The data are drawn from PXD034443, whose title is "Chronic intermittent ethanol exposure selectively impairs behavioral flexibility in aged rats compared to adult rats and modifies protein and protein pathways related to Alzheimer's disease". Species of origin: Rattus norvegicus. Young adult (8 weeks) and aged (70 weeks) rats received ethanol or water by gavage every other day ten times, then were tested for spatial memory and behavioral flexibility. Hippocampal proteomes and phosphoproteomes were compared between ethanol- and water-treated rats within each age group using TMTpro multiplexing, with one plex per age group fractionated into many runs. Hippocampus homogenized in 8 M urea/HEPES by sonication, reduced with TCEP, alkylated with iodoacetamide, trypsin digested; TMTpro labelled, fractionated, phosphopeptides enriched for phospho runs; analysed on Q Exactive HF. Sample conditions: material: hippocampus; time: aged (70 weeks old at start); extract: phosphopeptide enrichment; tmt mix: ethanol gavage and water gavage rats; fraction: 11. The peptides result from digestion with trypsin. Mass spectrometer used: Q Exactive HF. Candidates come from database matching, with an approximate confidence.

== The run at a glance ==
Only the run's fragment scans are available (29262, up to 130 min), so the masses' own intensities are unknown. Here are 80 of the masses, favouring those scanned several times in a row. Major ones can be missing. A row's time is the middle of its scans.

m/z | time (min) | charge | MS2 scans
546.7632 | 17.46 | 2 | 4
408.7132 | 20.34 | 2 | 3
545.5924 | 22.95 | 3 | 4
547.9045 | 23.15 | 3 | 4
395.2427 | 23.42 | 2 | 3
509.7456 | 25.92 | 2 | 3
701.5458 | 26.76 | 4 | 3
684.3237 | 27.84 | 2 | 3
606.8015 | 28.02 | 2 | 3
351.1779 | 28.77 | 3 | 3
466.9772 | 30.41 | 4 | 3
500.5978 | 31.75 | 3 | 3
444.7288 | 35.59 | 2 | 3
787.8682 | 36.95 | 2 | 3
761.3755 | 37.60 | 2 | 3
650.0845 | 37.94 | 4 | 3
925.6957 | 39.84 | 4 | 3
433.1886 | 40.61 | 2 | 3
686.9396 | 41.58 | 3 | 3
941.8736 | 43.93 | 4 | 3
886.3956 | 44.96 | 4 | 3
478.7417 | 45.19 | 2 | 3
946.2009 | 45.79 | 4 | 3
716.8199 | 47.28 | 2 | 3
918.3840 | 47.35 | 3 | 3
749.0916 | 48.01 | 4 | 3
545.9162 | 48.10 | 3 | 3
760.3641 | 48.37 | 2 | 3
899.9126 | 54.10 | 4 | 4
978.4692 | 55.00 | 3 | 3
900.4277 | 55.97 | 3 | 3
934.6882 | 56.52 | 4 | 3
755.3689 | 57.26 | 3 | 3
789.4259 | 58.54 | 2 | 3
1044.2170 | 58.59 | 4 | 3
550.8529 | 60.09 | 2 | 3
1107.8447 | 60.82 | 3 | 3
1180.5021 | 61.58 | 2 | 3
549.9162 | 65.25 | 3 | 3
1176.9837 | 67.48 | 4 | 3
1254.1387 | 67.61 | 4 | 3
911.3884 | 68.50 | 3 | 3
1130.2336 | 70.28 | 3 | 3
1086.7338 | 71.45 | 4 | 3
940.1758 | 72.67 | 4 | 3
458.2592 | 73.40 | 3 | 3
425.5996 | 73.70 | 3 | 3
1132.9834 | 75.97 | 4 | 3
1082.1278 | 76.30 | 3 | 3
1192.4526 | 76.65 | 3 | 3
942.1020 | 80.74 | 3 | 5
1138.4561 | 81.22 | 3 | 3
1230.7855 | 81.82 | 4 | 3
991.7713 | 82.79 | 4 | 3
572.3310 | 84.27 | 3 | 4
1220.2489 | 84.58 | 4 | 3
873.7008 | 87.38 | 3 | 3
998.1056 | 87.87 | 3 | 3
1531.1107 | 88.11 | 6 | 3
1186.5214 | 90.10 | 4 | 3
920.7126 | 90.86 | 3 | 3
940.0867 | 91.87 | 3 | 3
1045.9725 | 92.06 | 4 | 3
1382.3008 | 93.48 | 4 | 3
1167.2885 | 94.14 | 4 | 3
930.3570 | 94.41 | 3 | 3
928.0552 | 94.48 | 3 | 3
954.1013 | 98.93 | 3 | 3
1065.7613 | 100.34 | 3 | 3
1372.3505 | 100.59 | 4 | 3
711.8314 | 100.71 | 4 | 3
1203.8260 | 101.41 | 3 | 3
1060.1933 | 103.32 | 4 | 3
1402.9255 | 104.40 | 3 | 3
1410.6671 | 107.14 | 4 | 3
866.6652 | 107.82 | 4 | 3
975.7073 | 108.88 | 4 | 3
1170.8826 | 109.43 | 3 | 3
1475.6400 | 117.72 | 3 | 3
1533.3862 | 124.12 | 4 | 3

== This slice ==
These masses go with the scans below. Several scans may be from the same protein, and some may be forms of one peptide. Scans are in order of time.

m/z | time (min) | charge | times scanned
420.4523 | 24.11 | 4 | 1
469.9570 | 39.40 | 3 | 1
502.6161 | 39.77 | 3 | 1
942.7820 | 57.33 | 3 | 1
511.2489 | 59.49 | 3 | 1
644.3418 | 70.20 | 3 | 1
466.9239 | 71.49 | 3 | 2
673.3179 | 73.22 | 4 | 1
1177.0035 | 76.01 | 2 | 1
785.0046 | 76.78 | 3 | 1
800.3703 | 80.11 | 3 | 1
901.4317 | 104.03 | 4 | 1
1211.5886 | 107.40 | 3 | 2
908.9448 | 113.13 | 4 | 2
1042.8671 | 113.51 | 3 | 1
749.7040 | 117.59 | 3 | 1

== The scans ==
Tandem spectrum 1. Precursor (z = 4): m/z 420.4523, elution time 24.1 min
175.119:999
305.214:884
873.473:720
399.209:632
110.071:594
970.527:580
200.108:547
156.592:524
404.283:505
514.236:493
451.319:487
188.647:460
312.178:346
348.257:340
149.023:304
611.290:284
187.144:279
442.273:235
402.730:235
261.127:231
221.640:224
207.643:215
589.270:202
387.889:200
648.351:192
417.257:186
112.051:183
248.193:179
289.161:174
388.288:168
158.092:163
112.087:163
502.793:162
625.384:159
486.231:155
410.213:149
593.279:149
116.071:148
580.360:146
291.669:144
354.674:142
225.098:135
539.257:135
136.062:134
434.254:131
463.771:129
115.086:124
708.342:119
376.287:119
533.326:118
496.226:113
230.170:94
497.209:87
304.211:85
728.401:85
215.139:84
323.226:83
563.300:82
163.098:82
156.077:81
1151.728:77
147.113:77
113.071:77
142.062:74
Peptide: [TMTpro]-VEDRS[Phospho]PPDSHR
Assignment confidence: 0.99
Assignments: 175.119 [y1]; 312.178 [y2]; 156.592 [y2++]; 399.209 [y3]; 200.108 [y3++]; 514.236 [y4]; 611.290 [y5]; 708.342 [y6]; 354.674 [y6++]; 404.283 [b1]; 533.326 [b2]; 648.351 [b3]; 402.730 [b4++]; 486.231 [b5++]; 158.092 [y1-NH3]; 496.226 [y4-H2O]; 497.209 [y4-NH3]; 593.279 [y5-H2O]; 589.270 [y10-H3PO4++]; 873.473 [b5-H3PO4]; 970.527 [b6-H3PO4]; 376.287 [a1]; 225.098 [int(SH)]; 110.071 [immonium H]; 112.087 [immonium R-NH3]; 305.214 [intact tag]

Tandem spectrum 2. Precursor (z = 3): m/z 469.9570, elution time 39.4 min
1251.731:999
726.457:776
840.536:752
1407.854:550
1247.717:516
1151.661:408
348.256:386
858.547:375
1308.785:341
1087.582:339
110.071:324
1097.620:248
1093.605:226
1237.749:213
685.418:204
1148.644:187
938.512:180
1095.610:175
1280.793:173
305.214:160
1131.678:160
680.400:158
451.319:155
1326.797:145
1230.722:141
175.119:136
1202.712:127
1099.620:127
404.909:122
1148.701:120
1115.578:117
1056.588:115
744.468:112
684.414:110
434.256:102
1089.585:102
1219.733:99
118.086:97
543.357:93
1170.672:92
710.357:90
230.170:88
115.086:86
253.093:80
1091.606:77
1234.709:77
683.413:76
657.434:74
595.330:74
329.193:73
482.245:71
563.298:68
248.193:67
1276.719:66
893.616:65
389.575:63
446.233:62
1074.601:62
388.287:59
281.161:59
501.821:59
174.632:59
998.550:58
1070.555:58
Peptide: [TMTpro]-K[TMTpro]RS[Dehydrated]GEAAV
Assignment confidence: 0.35
Assignments: 118.086 [y1]; 893.616 [b2]; 1148.701 [b5]; 1219.733 [b6]; 501.821 [b4-NH3++]; 1131.678 [b5-NH3]; 1202.712 [b6-NH3]; 1407.854 [prec]; 305.214 [intact tag]

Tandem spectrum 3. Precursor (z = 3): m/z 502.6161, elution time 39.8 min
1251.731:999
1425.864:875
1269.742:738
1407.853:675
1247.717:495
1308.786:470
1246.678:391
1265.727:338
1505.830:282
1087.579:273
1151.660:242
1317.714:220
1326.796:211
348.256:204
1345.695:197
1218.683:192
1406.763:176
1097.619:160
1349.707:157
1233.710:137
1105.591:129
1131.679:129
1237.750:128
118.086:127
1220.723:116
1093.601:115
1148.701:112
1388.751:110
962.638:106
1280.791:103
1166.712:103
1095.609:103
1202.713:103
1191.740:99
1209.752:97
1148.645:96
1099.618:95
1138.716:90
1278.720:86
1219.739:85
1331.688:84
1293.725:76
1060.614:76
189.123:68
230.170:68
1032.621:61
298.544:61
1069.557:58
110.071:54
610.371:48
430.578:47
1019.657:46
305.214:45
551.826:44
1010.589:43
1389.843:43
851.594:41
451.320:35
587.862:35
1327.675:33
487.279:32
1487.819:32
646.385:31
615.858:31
Peptide: [TMTpro]-K[TMTpro]RS[Phospho]GEAAV
Assignment confidence: 0.90
Assignments: 118.086 [y1]; 189.123 [y2]; 1060.614 [b3]; 1246.678 [b5]; 1317.714 [b6]; 1388.751 [b7]; 962.638 [b3-H3PO4]; 1019.657 [b4-H3PO4]; 1099.618 [b4-H2O]; 1148.701 [b5-H3PO4]; 1219.739 [b6-H3PO4]; 610.371 [b6-H3PO4++]; 1032.621 [a3]; 1218.683 [a5]; 1505.830 [prec]; 305.214 [intact tag]

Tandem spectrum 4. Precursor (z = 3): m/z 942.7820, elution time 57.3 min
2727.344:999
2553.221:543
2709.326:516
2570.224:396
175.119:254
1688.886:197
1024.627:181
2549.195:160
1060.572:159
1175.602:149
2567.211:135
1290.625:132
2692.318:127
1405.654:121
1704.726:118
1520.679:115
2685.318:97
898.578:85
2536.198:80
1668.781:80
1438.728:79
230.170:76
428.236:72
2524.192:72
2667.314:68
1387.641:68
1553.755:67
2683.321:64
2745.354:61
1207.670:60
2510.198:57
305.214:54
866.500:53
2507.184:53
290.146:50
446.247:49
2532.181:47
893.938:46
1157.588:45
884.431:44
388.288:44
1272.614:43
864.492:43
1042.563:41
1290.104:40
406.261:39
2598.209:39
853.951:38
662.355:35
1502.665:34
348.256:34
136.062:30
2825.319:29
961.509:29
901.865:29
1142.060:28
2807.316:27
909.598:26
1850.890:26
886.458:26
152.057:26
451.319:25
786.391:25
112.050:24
Peptide: [TMTpro]-TAK[TMTpro]DS[Phospho]DDDDDVTVTVDRDR
Assignment confidence: 0.99
Assignments: 175.119 [y1]; 290.146 [y2]; 446.247 [y3]; 961.509 [y8]; 1060.572 [y9]; 1175.602 [y10]; 1290.625 [y11]; 1405.654 [y12]; 1520.679 [y13]; 901.865 [y15++]; 406.261 [b1]; 909.598 [b3]; 1024.627 [b4]; 428.236 [y3-H2O]; 1042.563 [y9-H2O]; 1157.588 [y10-H2O]; 1272.614 [y11-H2O]; 1387.641 [y12-H2O]; 1502.665 [y13-H2O]; 1704.726 [y15-H3PO4]; 662.355 [b7-H3PO4++]; 1438.728 [b8-H3PO4]; 1553.755 [b9-H3PO4]; 1668.781 [b10-H3PO4]; 884.431 [b11-H3PO4++]; 1142.060 [b16-H3PO4++]; 305.214 [intact tag]

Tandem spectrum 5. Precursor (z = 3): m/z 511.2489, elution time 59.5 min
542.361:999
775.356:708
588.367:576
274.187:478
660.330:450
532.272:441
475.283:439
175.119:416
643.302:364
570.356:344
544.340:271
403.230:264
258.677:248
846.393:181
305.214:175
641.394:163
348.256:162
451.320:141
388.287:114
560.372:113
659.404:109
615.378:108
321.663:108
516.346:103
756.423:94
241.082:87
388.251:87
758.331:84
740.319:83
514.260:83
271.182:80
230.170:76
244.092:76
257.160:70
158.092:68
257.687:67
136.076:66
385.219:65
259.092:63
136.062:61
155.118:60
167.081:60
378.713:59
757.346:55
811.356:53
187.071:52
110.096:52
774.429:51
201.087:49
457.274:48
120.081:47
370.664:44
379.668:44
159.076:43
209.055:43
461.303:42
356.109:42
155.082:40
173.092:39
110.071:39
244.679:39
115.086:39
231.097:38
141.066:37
Peptide: [TMTpro]-TS[Phospho]LADQEEVR
Assignment confidence: 0.60
Close rivals: [TMTpro]-T[Phospho]SLADQEEVR (0.40)
The site of the modification is ambiguous.
Assignments for the first candidate: 175.119 [y1]; 274.187 [y2]; 403.230 [y3]; 532.272 [y4]; 660.330 [y5]; 775.356 [y6]; 846.393 [y7]; 158.092 [y1-NH3]; 257.160 [y2-NH3]; 385.219 [y3-H2O]; 514.260 [y4-H2O]; 643.302 [y5-NH3]; 321.663 [y5-H2O++]; 757.346 [y6-H2O]; 758.331 [y6-NH3]; 379.668 [y6-NH3++]; 475.283 [b2-H3PO4]; 588.367 [b3-H3PO4]; 659.404 [b4-H3PO4]; 774.429 [b5-H3PO4]; 159.076 [int(AD-CO)]; 187.071 [int(AD)]; 231.097 [int(EE-CO)]; 241.082 [int(EE-H2O)]; 244.092 [int(DQ)]; 259.092 [int(EE)]; 305.214 [intact tag]

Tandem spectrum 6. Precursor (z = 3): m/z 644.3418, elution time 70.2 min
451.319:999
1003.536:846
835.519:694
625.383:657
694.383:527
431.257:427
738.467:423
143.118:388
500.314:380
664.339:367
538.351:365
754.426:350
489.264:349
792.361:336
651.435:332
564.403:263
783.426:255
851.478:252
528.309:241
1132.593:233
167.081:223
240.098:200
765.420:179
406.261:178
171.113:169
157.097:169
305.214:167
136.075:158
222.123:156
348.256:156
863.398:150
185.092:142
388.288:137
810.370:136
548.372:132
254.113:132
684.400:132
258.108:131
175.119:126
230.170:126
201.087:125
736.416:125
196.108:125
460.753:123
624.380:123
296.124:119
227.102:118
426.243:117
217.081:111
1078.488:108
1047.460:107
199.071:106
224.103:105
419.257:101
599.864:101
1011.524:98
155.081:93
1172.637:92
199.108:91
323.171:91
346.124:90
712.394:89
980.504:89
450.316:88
Peptide: [TMTpro]-GS[Phospho]PPSAAGSPSSLK[TMTpro]
Assignment confidence: 0.99
Assignments: 451.319 [y1]; 564.403 [y2]; 651.435 [y3]; 738.467 [y4]; 835.519 [y5]; 810.370 [b5]; 431.257 [b2-H3PO4]; 528.309 [b3-H3PO4]; 712.394 [b5-H3PO4]; 792.361 [b5-H2O]; 783.426 [b6-H3PO4]; 863.398 [b6-H2O]; 1078.488 [b9-H2O]; 305.214 [intact tag]

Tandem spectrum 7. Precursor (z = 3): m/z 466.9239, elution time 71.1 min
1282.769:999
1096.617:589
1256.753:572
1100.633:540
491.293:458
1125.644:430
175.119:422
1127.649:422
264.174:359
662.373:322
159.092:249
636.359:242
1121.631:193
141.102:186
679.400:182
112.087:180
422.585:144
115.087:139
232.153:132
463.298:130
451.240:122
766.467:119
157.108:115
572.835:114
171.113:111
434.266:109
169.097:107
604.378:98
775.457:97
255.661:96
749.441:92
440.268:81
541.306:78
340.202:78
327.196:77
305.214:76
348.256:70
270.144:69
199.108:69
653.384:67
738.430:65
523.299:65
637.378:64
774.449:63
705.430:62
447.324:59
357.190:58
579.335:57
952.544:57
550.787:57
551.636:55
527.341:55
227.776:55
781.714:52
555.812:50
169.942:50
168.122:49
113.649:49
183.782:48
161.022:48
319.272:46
Peptide: [TMTpro]-WLTS[Phospho]PVRR
Assignment confidence: 0.95
Assignments: 175.119 [y1]; 527.341 [y4]; 264.174 [y4++]; 491.293 [b1]; 604.378 [b2]; 705.430 [b3]; 157.108 [y1-H2O]; 255.661 [y4-NH3++]; 774.449 [b4-H3PO4]; 463.298 [a1]; 434.266 [prec-H3PO4+++]; 112.087 [immonium R-NH3]; 159.092 [immonium W]; 305.214 [intact tag]

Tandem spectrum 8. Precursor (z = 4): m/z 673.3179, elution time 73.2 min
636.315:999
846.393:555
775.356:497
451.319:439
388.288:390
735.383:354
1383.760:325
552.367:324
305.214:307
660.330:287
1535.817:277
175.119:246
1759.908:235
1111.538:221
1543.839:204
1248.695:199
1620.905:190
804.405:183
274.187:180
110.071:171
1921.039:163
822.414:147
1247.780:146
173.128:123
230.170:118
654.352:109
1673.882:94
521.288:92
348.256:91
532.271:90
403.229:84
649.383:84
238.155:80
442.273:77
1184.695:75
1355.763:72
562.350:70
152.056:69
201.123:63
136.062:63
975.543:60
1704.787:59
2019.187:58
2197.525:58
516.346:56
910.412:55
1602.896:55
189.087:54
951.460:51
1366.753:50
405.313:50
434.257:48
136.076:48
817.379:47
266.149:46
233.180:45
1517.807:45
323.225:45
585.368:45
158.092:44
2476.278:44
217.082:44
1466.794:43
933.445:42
Peptide: [TMTpro]-TDDVSEK[TMTpro]T[Phospho]S[Phospho]LADQEEVR
Assignment confidence: 0.99
Assignments: 175.119 [y1]; 274.187 [y2]; 403.229 [y3]; 532.271 [y4]; 660.330 [y5]; 775.356 [y6]; 846.393 [y7]; 521.288 [b2]; 636.315 [b3]; 735.383 [b4]; 822.414 [b5]; 951.460 [b6]; 1383.760 [b7]; 158.092 [y1-NH3]; 804.405 [b5-H2O]; 933.445 [b6-H2O]; 1466.794 [b8-H3PO4]; 1355.763 [a7]; 189.087 [int(SE-CO)]; 217.082 [int(SE)]; 562.350 [int(EK[TMTpro])]; 649.383 [int(SEK[TMTpro])]; 305.214 [intact tag]

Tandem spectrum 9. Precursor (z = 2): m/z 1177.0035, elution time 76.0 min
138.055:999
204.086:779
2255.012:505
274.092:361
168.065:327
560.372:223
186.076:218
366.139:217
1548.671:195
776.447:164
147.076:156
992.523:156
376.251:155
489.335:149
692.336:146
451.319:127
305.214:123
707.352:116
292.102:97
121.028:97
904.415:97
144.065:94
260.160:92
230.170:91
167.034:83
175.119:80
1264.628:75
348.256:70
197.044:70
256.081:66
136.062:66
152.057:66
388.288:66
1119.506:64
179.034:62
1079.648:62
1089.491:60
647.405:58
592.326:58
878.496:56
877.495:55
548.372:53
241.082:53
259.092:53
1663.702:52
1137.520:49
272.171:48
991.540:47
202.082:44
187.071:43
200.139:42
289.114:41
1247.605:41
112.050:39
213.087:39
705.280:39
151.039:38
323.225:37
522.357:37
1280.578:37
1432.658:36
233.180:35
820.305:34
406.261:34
Peptide: [TMTpro]-TADDGC[Carbamidomethyl]LENAPDTAEFS[Phospho]R
Assignment confidence: 0.65
Close rivals: [TMTpro]-TADDGC[Carbamidomethyl]LENAPDT[Phospho]AEFSR (0.25)
The site of the modification is ambiguous.
Assignments for the first candidate: 175.119 [y1]; 406.261 [b1]; 592.326 [b3]; 707.352 [b4]; 1280.578 [b9]; 692.336 [y6-H3PO4]; 904.415 [y8-H3PO4]; 1089.491 [y10-H3PO4]; 1548.671 [y14-H3PO4]; 1663.702 [y15-H3PO4]; 305.214 [intact tag]

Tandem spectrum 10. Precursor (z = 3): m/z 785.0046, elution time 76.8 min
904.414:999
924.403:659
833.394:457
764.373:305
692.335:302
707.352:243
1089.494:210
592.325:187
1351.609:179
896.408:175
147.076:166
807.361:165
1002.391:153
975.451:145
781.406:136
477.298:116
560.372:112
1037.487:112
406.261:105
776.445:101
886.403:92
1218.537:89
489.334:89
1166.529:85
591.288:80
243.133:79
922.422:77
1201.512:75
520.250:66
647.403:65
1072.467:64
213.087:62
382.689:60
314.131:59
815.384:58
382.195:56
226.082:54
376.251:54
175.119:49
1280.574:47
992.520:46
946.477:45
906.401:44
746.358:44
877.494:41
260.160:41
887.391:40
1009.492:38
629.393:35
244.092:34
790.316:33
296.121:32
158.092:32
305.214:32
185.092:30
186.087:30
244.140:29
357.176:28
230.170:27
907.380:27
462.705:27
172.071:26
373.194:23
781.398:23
Peptide: [TMTpro]-TADDGC[Carbamidomethyl]LENAPDTAEFS[Phospho]R
Assignment confidence: 0.99
Assignments: 175.119 [y1]; 790.316 [y6]; 1002.391 [y8]; 406.261 [b1]; 477.298 [b2]; 592.325 [b3]; 707.352 [b4]; 764.373 [b5]; 924.403 [b6]; 1037.487 [b7]; 1166.529 [b8]; 1280.574 [b9]; 1351.609 [b10]; 158.092 [y1-NH3]; 244.140 [y2-H3PO4]; 520.250 [y4-H3PO4]; 591.288 [y5-H3PO4]; 692.335 [y6-H3PO4]; 807.361 [y7-H3PO4]; 904.414 [y8-H3PO4]; 975.451 [y9-H3PO4]; 1089.494 [y10-H3PO4]; 1218.537 [y11-H3PO4]; 746.358 [b5-H2O]; 906.401 [b6-H2O]; 896.408 [a6]; 1009.492 [a7]; 185.092 [int(PD-CO)]; 186.087 [int(NA)]; 213.087 [int(PD)]; 226.082 [int(EN-H2O)]; 243.133 [int(LE)]; 244.092 [int(EN)]; 357.176 [int(LEN)]; 305.214 [intact tag]

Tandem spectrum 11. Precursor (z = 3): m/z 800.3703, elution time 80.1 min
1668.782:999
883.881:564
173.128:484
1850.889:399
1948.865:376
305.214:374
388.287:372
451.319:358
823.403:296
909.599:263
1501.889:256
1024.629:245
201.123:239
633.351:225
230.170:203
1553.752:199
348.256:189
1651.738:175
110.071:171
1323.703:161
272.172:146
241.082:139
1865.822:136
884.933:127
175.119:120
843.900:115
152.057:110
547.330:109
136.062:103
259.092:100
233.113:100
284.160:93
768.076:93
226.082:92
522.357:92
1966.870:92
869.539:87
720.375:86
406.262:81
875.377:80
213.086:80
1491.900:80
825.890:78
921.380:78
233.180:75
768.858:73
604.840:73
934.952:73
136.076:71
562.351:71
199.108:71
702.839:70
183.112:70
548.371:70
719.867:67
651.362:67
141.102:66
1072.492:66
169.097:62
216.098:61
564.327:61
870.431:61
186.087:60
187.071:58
Against scan 4, the neutral mass is about 427.24 Da lighter. Shared peaks include that scan's b1, b3 and b4. Moved by the same mass: scan 4's y9 to 633.351 (y6 here).
Peptide: [TMTpro]-TAK[TMTpro]DS[Phospho]DDDDDVTVTVD
Assignment confidence: 0.99
Assignments: 233.113 [y2]; 633.351 [y6]; 406.262 [b1]; 909.599 [b3]; 1024.629 [b4]; 768.858 [b8++]; 1651.738 [b9]; 883.881 [b10++]; 1865.822 [b11]; 1966.870 [b12]; 547.330 [b5-H3PO4++]; 604.840 [b6-H3PO4++]; 1323.703 [b7-H3PO4]; 702.839 [b7-NH3++]; 719.867 [b8-H3PO4++]; 1553.752 [b9-H3PO4]; 1668.782 [b10-H3PO4]; 875.377 [b10-NH3++]; 1948.865 [b12-H2O]; 934.952 [b12-H3PO4++]; 173.128 [int(VT-CO)]; 183.112 [int(VT-H2O)]; 201.123 [int(VT)]; 305.214 [intact tag]; 720.375 [b8-H3PO4++ isotope]

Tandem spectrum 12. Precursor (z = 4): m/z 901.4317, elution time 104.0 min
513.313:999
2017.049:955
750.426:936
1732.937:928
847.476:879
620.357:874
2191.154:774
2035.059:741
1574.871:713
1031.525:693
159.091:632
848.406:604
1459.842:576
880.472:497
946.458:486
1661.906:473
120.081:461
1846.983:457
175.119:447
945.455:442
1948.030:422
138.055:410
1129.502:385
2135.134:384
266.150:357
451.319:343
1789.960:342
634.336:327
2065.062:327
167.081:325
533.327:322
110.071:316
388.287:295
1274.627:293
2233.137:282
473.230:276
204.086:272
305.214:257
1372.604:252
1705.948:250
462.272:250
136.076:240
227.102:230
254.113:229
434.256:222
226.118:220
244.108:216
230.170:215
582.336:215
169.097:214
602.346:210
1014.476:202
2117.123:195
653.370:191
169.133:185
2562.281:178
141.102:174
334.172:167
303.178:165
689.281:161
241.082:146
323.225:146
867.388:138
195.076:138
Peptide: [TMTpro]-EVSPYFK[TMTpro]NSAGGTSVGWDS[Phospho]PPAS[Phospho]PLQR
Assignment confidence: 0.99
Assignments: 175.119 [y1]; 303.178 [y2]; 513.313 [y4]; 848.406 [y7]; 945.455 [y8]; 473.230 [y8++]; 434.256 [b1]; 533.327 [b2]; 620.357 [b3]; 880.472 [b5]; 1459.842 [b7]; 582.336 [y5-H3PO4]; 653.370 [y6-H3PO4]; 750.426 [y7-H3PO4]; 847.476 [y8-H3PO4]; 1014.476 [y9-H3PO4]; 1129.502 [y10-H3PO4]; 1372.604 [y12-H3PO4]; 602.346 [b3-H2O]; 2017.049 [b14-NH3]; 141.102 [int(PA-CO)]; 169.097 [int(PA)]; 244.108 [int(GW)]; 266.150 [int(PPA)]; 120.081 [immonium F]; 136.076 [immonium Y]; 159.091 [immonium W]; 305.214 [intact tag]; 946.458 [y8 isotope]

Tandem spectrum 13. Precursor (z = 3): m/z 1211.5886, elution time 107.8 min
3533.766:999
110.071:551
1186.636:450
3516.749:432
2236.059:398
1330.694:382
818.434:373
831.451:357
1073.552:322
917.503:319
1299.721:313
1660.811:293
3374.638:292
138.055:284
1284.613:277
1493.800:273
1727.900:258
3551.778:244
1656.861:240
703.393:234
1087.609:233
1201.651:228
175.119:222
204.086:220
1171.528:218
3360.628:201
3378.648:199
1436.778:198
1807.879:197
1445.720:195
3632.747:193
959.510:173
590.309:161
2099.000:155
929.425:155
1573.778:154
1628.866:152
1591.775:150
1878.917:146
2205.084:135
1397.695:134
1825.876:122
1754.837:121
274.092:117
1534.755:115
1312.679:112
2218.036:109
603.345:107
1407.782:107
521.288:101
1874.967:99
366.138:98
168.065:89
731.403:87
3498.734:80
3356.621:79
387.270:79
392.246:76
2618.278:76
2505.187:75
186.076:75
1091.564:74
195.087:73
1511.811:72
Peptide: [TMTpro]-SES[Phospho]LQQNLLHGYAFSQDENGIVSQSEVIR
Assignment confidence: 0.99
Assignments: 175.119 [y1]; 387.270 [y3]; 603.345 [y5]; 731.403 [y6]; 818.434 [y7]; 917.503 [y8]; 1087.609 [y10]; 1201.651 [y11]; 1330.694 [y12]; 1445.720 [y13]; 1573.778 [y14]; 1660.811 [y15]; 1807.879 [y16]; 1878.917 [y17]; 2099.000 [y19]; 2236.059 [y20]; 392.246 [b1]; 521.288 [b2]; 929.425 [b5]; 1171.528 [b7]; 1284.613 [b8]; 1397.695 [b9]; 1534.755 [b10]; 1591.775 [b11]; 1754.837 [b12]; 1825.876 [b13]; 1312.679 [y12-H2O]; 2218.036 [y20-H2O]; 590.309 [b3-H3PO4]; 703.393 [b4-H3PO4]; 831.451 [b5-H3PO4]; 959.510 [b6-H3PO4]; 1073.552 [b7-H3PO4]; 1186.636 [b8-H3PO4]; 1299.721 [b9-H3PO4]; 1436.778 [b10-H3PO4]; 1493.800 [b11-H3PO4]; 1656.861 [b12-H3PO4]; 1727.900 [b13-H3PO4]; 1874.967 [b14-H3PO4]; 2205.084 [b17-H3PO4]; 2505.187 [b20-H3PO4]; 2618.278 [b21-H3PO4]; 3632.747 [prec]; 195.087 [int(HG)]; 110.071 [immonium H]

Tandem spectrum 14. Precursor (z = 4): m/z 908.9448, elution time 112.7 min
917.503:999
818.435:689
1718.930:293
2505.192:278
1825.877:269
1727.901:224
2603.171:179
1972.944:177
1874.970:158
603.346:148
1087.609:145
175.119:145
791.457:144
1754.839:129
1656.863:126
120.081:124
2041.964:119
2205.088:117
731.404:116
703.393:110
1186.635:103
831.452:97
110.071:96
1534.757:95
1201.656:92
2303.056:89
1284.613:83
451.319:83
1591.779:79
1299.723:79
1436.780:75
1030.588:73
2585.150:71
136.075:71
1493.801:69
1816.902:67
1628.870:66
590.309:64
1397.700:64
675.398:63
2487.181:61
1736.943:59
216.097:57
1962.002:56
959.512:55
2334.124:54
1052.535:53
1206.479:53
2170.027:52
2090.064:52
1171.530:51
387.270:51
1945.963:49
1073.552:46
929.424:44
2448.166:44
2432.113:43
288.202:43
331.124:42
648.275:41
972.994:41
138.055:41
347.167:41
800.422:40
Same neutral mass as scan 13, in a different charge state, but 5 min later. A modification may sit on another residue here, which would move the fragments between the two sites. Shared peaks include that scan's y1, y3, y5, y6, y7, y8, y10 and y11.
Peptide: [TMTpro]-S[Phospho]ESLQQNLLHGYAFSQDENGIVSQSEVIR
Assignment confidence: 0.60
Close rivals: [TMTpro]-SES[Phospho]LQQNLLHGYAFSQDENGIVSQSEVIR (0.35)
The site of the modification is ambiguous.
Assignments for the first candidate: 175.119 [y1]; 288.202 [y2]; 387.270 [y3]; 603.346 [y5]; 731.404 [y6]; 818.435 [y7]; 917.503 [y8]; 1030.588 [y9]; 1087.609 [y10]; 1201.656 [y11]; 2041.964 [y18]; 929.424 [b5]; 1171.530 [b7]; 1284.613 [b8]; 1397.700 [b9]; 1534.757 [b10]; 1591.779 [b11]; 1754.839 [b12]; 1825.877 [b13]; 1972.944 [b14]; 2303.056 [b17]; 2432.113 [b18]; 2603.171 [b20]; 800.422 [y7-H2O]; 590.309 [b3-H3PO4]; 703.393 [b4-H3PO4]; 831.452 [b5-H3PO4]; 959.512 [b6-H3PO4]; 1073.552 [b7-H3PO4]; 1186.635 [b8-H3PO4]; 1299.723 [b9-H3PO4]; 1436.780 [b10-H3PO4]; 1493.801 [b11-H3PO4]; 1656.863 [b12-H3PO4]; 1727.901 [b13-H3PO4]; 1874.970 [b14-H3PO4]; 1962.002 [b15-H3PO4]; 2090.064 [b16-H3PO4]; 2170.027 [b16-H2O]; 2205.088 [b17-H3PO4]; 2334.124 [b18-H3PO4]; 2448.166 [b19-H3PO4]; 2505.192 [b20-H3PO4]; 2585.150 [b20-H2O]; 216.097 [int(SQ)]; 331.124 [int(SQD)]; 110.071 [immonium H]; 120.081 [immonium F]; 136.075 [immonium Y]

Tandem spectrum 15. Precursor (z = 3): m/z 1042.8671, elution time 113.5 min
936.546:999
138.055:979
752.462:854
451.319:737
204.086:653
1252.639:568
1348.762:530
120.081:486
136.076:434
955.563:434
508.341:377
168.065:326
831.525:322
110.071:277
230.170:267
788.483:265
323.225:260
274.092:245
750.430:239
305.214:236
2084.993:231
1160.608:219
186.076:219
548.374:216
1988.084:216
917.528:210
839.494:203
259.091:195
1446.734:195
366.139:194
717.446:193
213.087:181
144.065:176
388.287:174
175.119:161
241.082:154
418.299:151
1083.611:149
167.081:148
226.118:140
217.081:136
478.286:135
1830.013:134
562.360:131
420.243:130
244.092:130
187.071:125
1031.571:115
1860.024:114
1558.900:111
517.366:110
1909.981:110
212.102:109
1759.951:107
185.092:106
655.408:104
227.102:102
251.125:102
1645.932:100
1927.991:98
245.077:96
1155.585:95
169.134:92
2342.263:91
Peptide: [TMTpro]-TRPGAVS[Phospho]PLNS[Phospho]PLSTTFPSPFGK[TMTpro]
Assignment confidence: 0.80
Close rivals: [TMTpro]-TRPGAVS[Phospho]PLNSPLS[Phospho]TTFPSPFGK[TMTpro] (0.05)
The site of the modification is ambiguous.
Assignments for the first candidate: 451.319 [y1]; 508.341 [y2]; 655.408 [y3]; 752.462 [y4]; 839.494 [y5]; 936.546 [y6]; 1083.611 [y7]; 562.360 [b2]; 955.563 [b7-H3PO4]; 478.286 [b7-H3PO4++]; 1446.734 [b11-H3PO4]; 226.118 [int(PGA)]; 120.081 [immonium F]; 305.214 [intact tag]

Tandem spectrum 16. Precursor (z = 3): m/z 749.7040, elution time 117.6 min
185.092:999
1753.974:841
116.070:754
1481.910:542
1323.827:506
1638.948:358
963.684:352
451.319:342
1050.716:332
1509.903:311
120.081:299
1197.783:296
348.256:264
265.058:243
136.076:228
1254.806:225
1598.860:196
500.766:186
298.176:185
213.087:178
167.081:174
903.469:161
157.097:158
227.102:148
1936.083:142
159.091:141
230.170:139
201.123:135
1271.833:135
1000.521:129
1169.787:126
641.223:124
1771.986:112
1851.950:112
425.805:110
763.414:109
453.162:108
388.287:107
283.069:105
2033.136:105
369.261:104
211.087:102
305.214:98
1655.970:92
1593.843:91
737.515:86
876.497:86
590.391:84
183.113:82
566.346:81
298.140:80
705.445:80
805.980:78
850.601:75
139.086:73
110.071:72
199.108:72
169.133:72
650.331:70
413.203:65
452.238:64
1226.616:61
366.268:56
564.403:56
Peptide: [TMTpro]-K[TMTpro]ILSFGS[Phospho]WEDLS[Phospho]P
Assignment confidence: 0.99
Assignments: 116.070 [y1]; 283.069 [y2]; 737.515 [b1]; 369.261 [b1++]; 850.601 [b2]; 425.805 [b2++]; 963.684 [b3]; 1050.716 [b4]; 1197.783 [b5]; 1254.806 [b6]; 1851.950 [b10]; 185.092 [y2-H3PO4]; 265.058 [y2-H2O]; 298.176 [y3-H3PO4]; 413.203 [y4-H3PO4]; 590.391 [b5-H2O++]; 1323.827 [b7-H3PO4]; 1509.903 [b8-H3PO4]; 1638.948 [b9-H3PO4]; 1753.974 [b10-H3PO4]; 1169.787 [a5]; 183.113 [int(LS-H2O)]; 201.123 [int(LS)]; 120.081 [immonium F]; 159.091 [immonium W]; 305.214 [intact tag]

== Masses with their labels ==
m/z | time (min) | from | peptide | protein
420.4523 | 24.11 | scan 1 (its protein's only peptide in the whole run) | [TMTpro]-VEDRS[Phospho]PPDSHR | Tdp1 (rests on one peptide)
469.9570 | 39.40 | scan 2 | [TMTpro]-K[TMTpro]RS[Dehydrated]GEAAV (only a guess) | Pfkm, if the peptide is right
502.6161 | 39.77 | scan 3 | [TMTpro]-K[TMTpro]RS[Phospho]GEAAV | Pfkm
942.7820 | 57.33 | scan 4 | [TMTpro]-TAK[TMTpro]DS[Phospho]DDDDDVTVTVDRDR | Stx1a
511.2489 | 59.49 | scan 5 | [TMTpro]-TS[Phospho]LADQEEVR (site uncertain) | Atp8a1
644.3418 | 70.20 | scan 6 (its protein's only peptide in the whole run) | [TMTpro]-GS[Phospho]PPSAAGSPSSLK[TMTpro] | Klf3 (rests on one peptide)
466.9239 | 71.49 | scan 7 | [TMTpro]-WLTS[Phospho]PVRR | Trio (or a close relative)
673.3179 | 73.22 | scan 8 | [TMTpro]-TDDVSEK[TMTpro]T[Phospho]S[Phospho]LADQEEVR | Atp8a1
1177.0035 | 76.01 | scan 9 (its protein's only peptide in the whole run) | [TMTpro]-TADDGC[Carbamidomethyl]LENAPDTAEFS[Phospho]R (site uncertain) | Scg5 (rests on one peptide)
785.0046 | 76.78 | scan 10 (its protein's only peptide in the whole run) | [TMTpro]-TADDGC[Carbamidomethyl]LENAPDTAEFS[Phospho]R | Scg5 (rests on one peptide)
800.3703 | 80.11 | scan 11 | [TMTpro]-TAK[TMTpro]DS[Phospho]DDDDDVTVTVD | Stx1a
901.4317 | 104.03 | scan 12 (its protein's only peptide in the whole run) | [TMTpro]-EVSPYFK[TMTpro]NSAGGTSVGWDS[Phospho]PPAS[Phospho]PLQR | Snta1 (rests on one peptide)
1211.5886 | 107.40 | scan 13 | [TMTpro]-SES[Phospho]LQQNLLHGYAFSQDENGIVSQSEVIR | Atp8a1
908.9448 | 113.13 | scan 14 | [TMTpro]-S[Phospho]ESLQQNLLHGYAFSQDENGIVSQSEVIR (site uncertain) | Atp8a1
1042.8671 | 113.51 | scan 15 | [TMTpro]-TRPGAVS[Phospho]PLNS[Phospho]PLSTTFPSPFGK[TMTpro] (site uncertain) | Trio
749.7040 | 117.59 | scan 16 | [TMTpro]-K[TMTpro]ILSFGS[Phospho]WEDLS[Phospho]P | Fbxo6

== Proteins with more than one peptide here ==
- Scans 4 and 11: 2 peptides of Syntaxin-1A (Stx1a, P32851). These scans cover residues 10-28 of its 288 residues.
- Scans 5, 8, 13 and 14: 3 peptides of Phospholipid-transporting ATPase (Atp8a1, A6JDA0). These scans cover residues 21-37 and 1048-1076 of its 1088 residues.
- Scans 7 and 15: 2 peptides of Triple functional domain protein (Trio, F1M0Z1). These scans cover residues 1776-1783 and 2453-2475 of its 3100 residues. 1 of the peptides could also come from a close relative.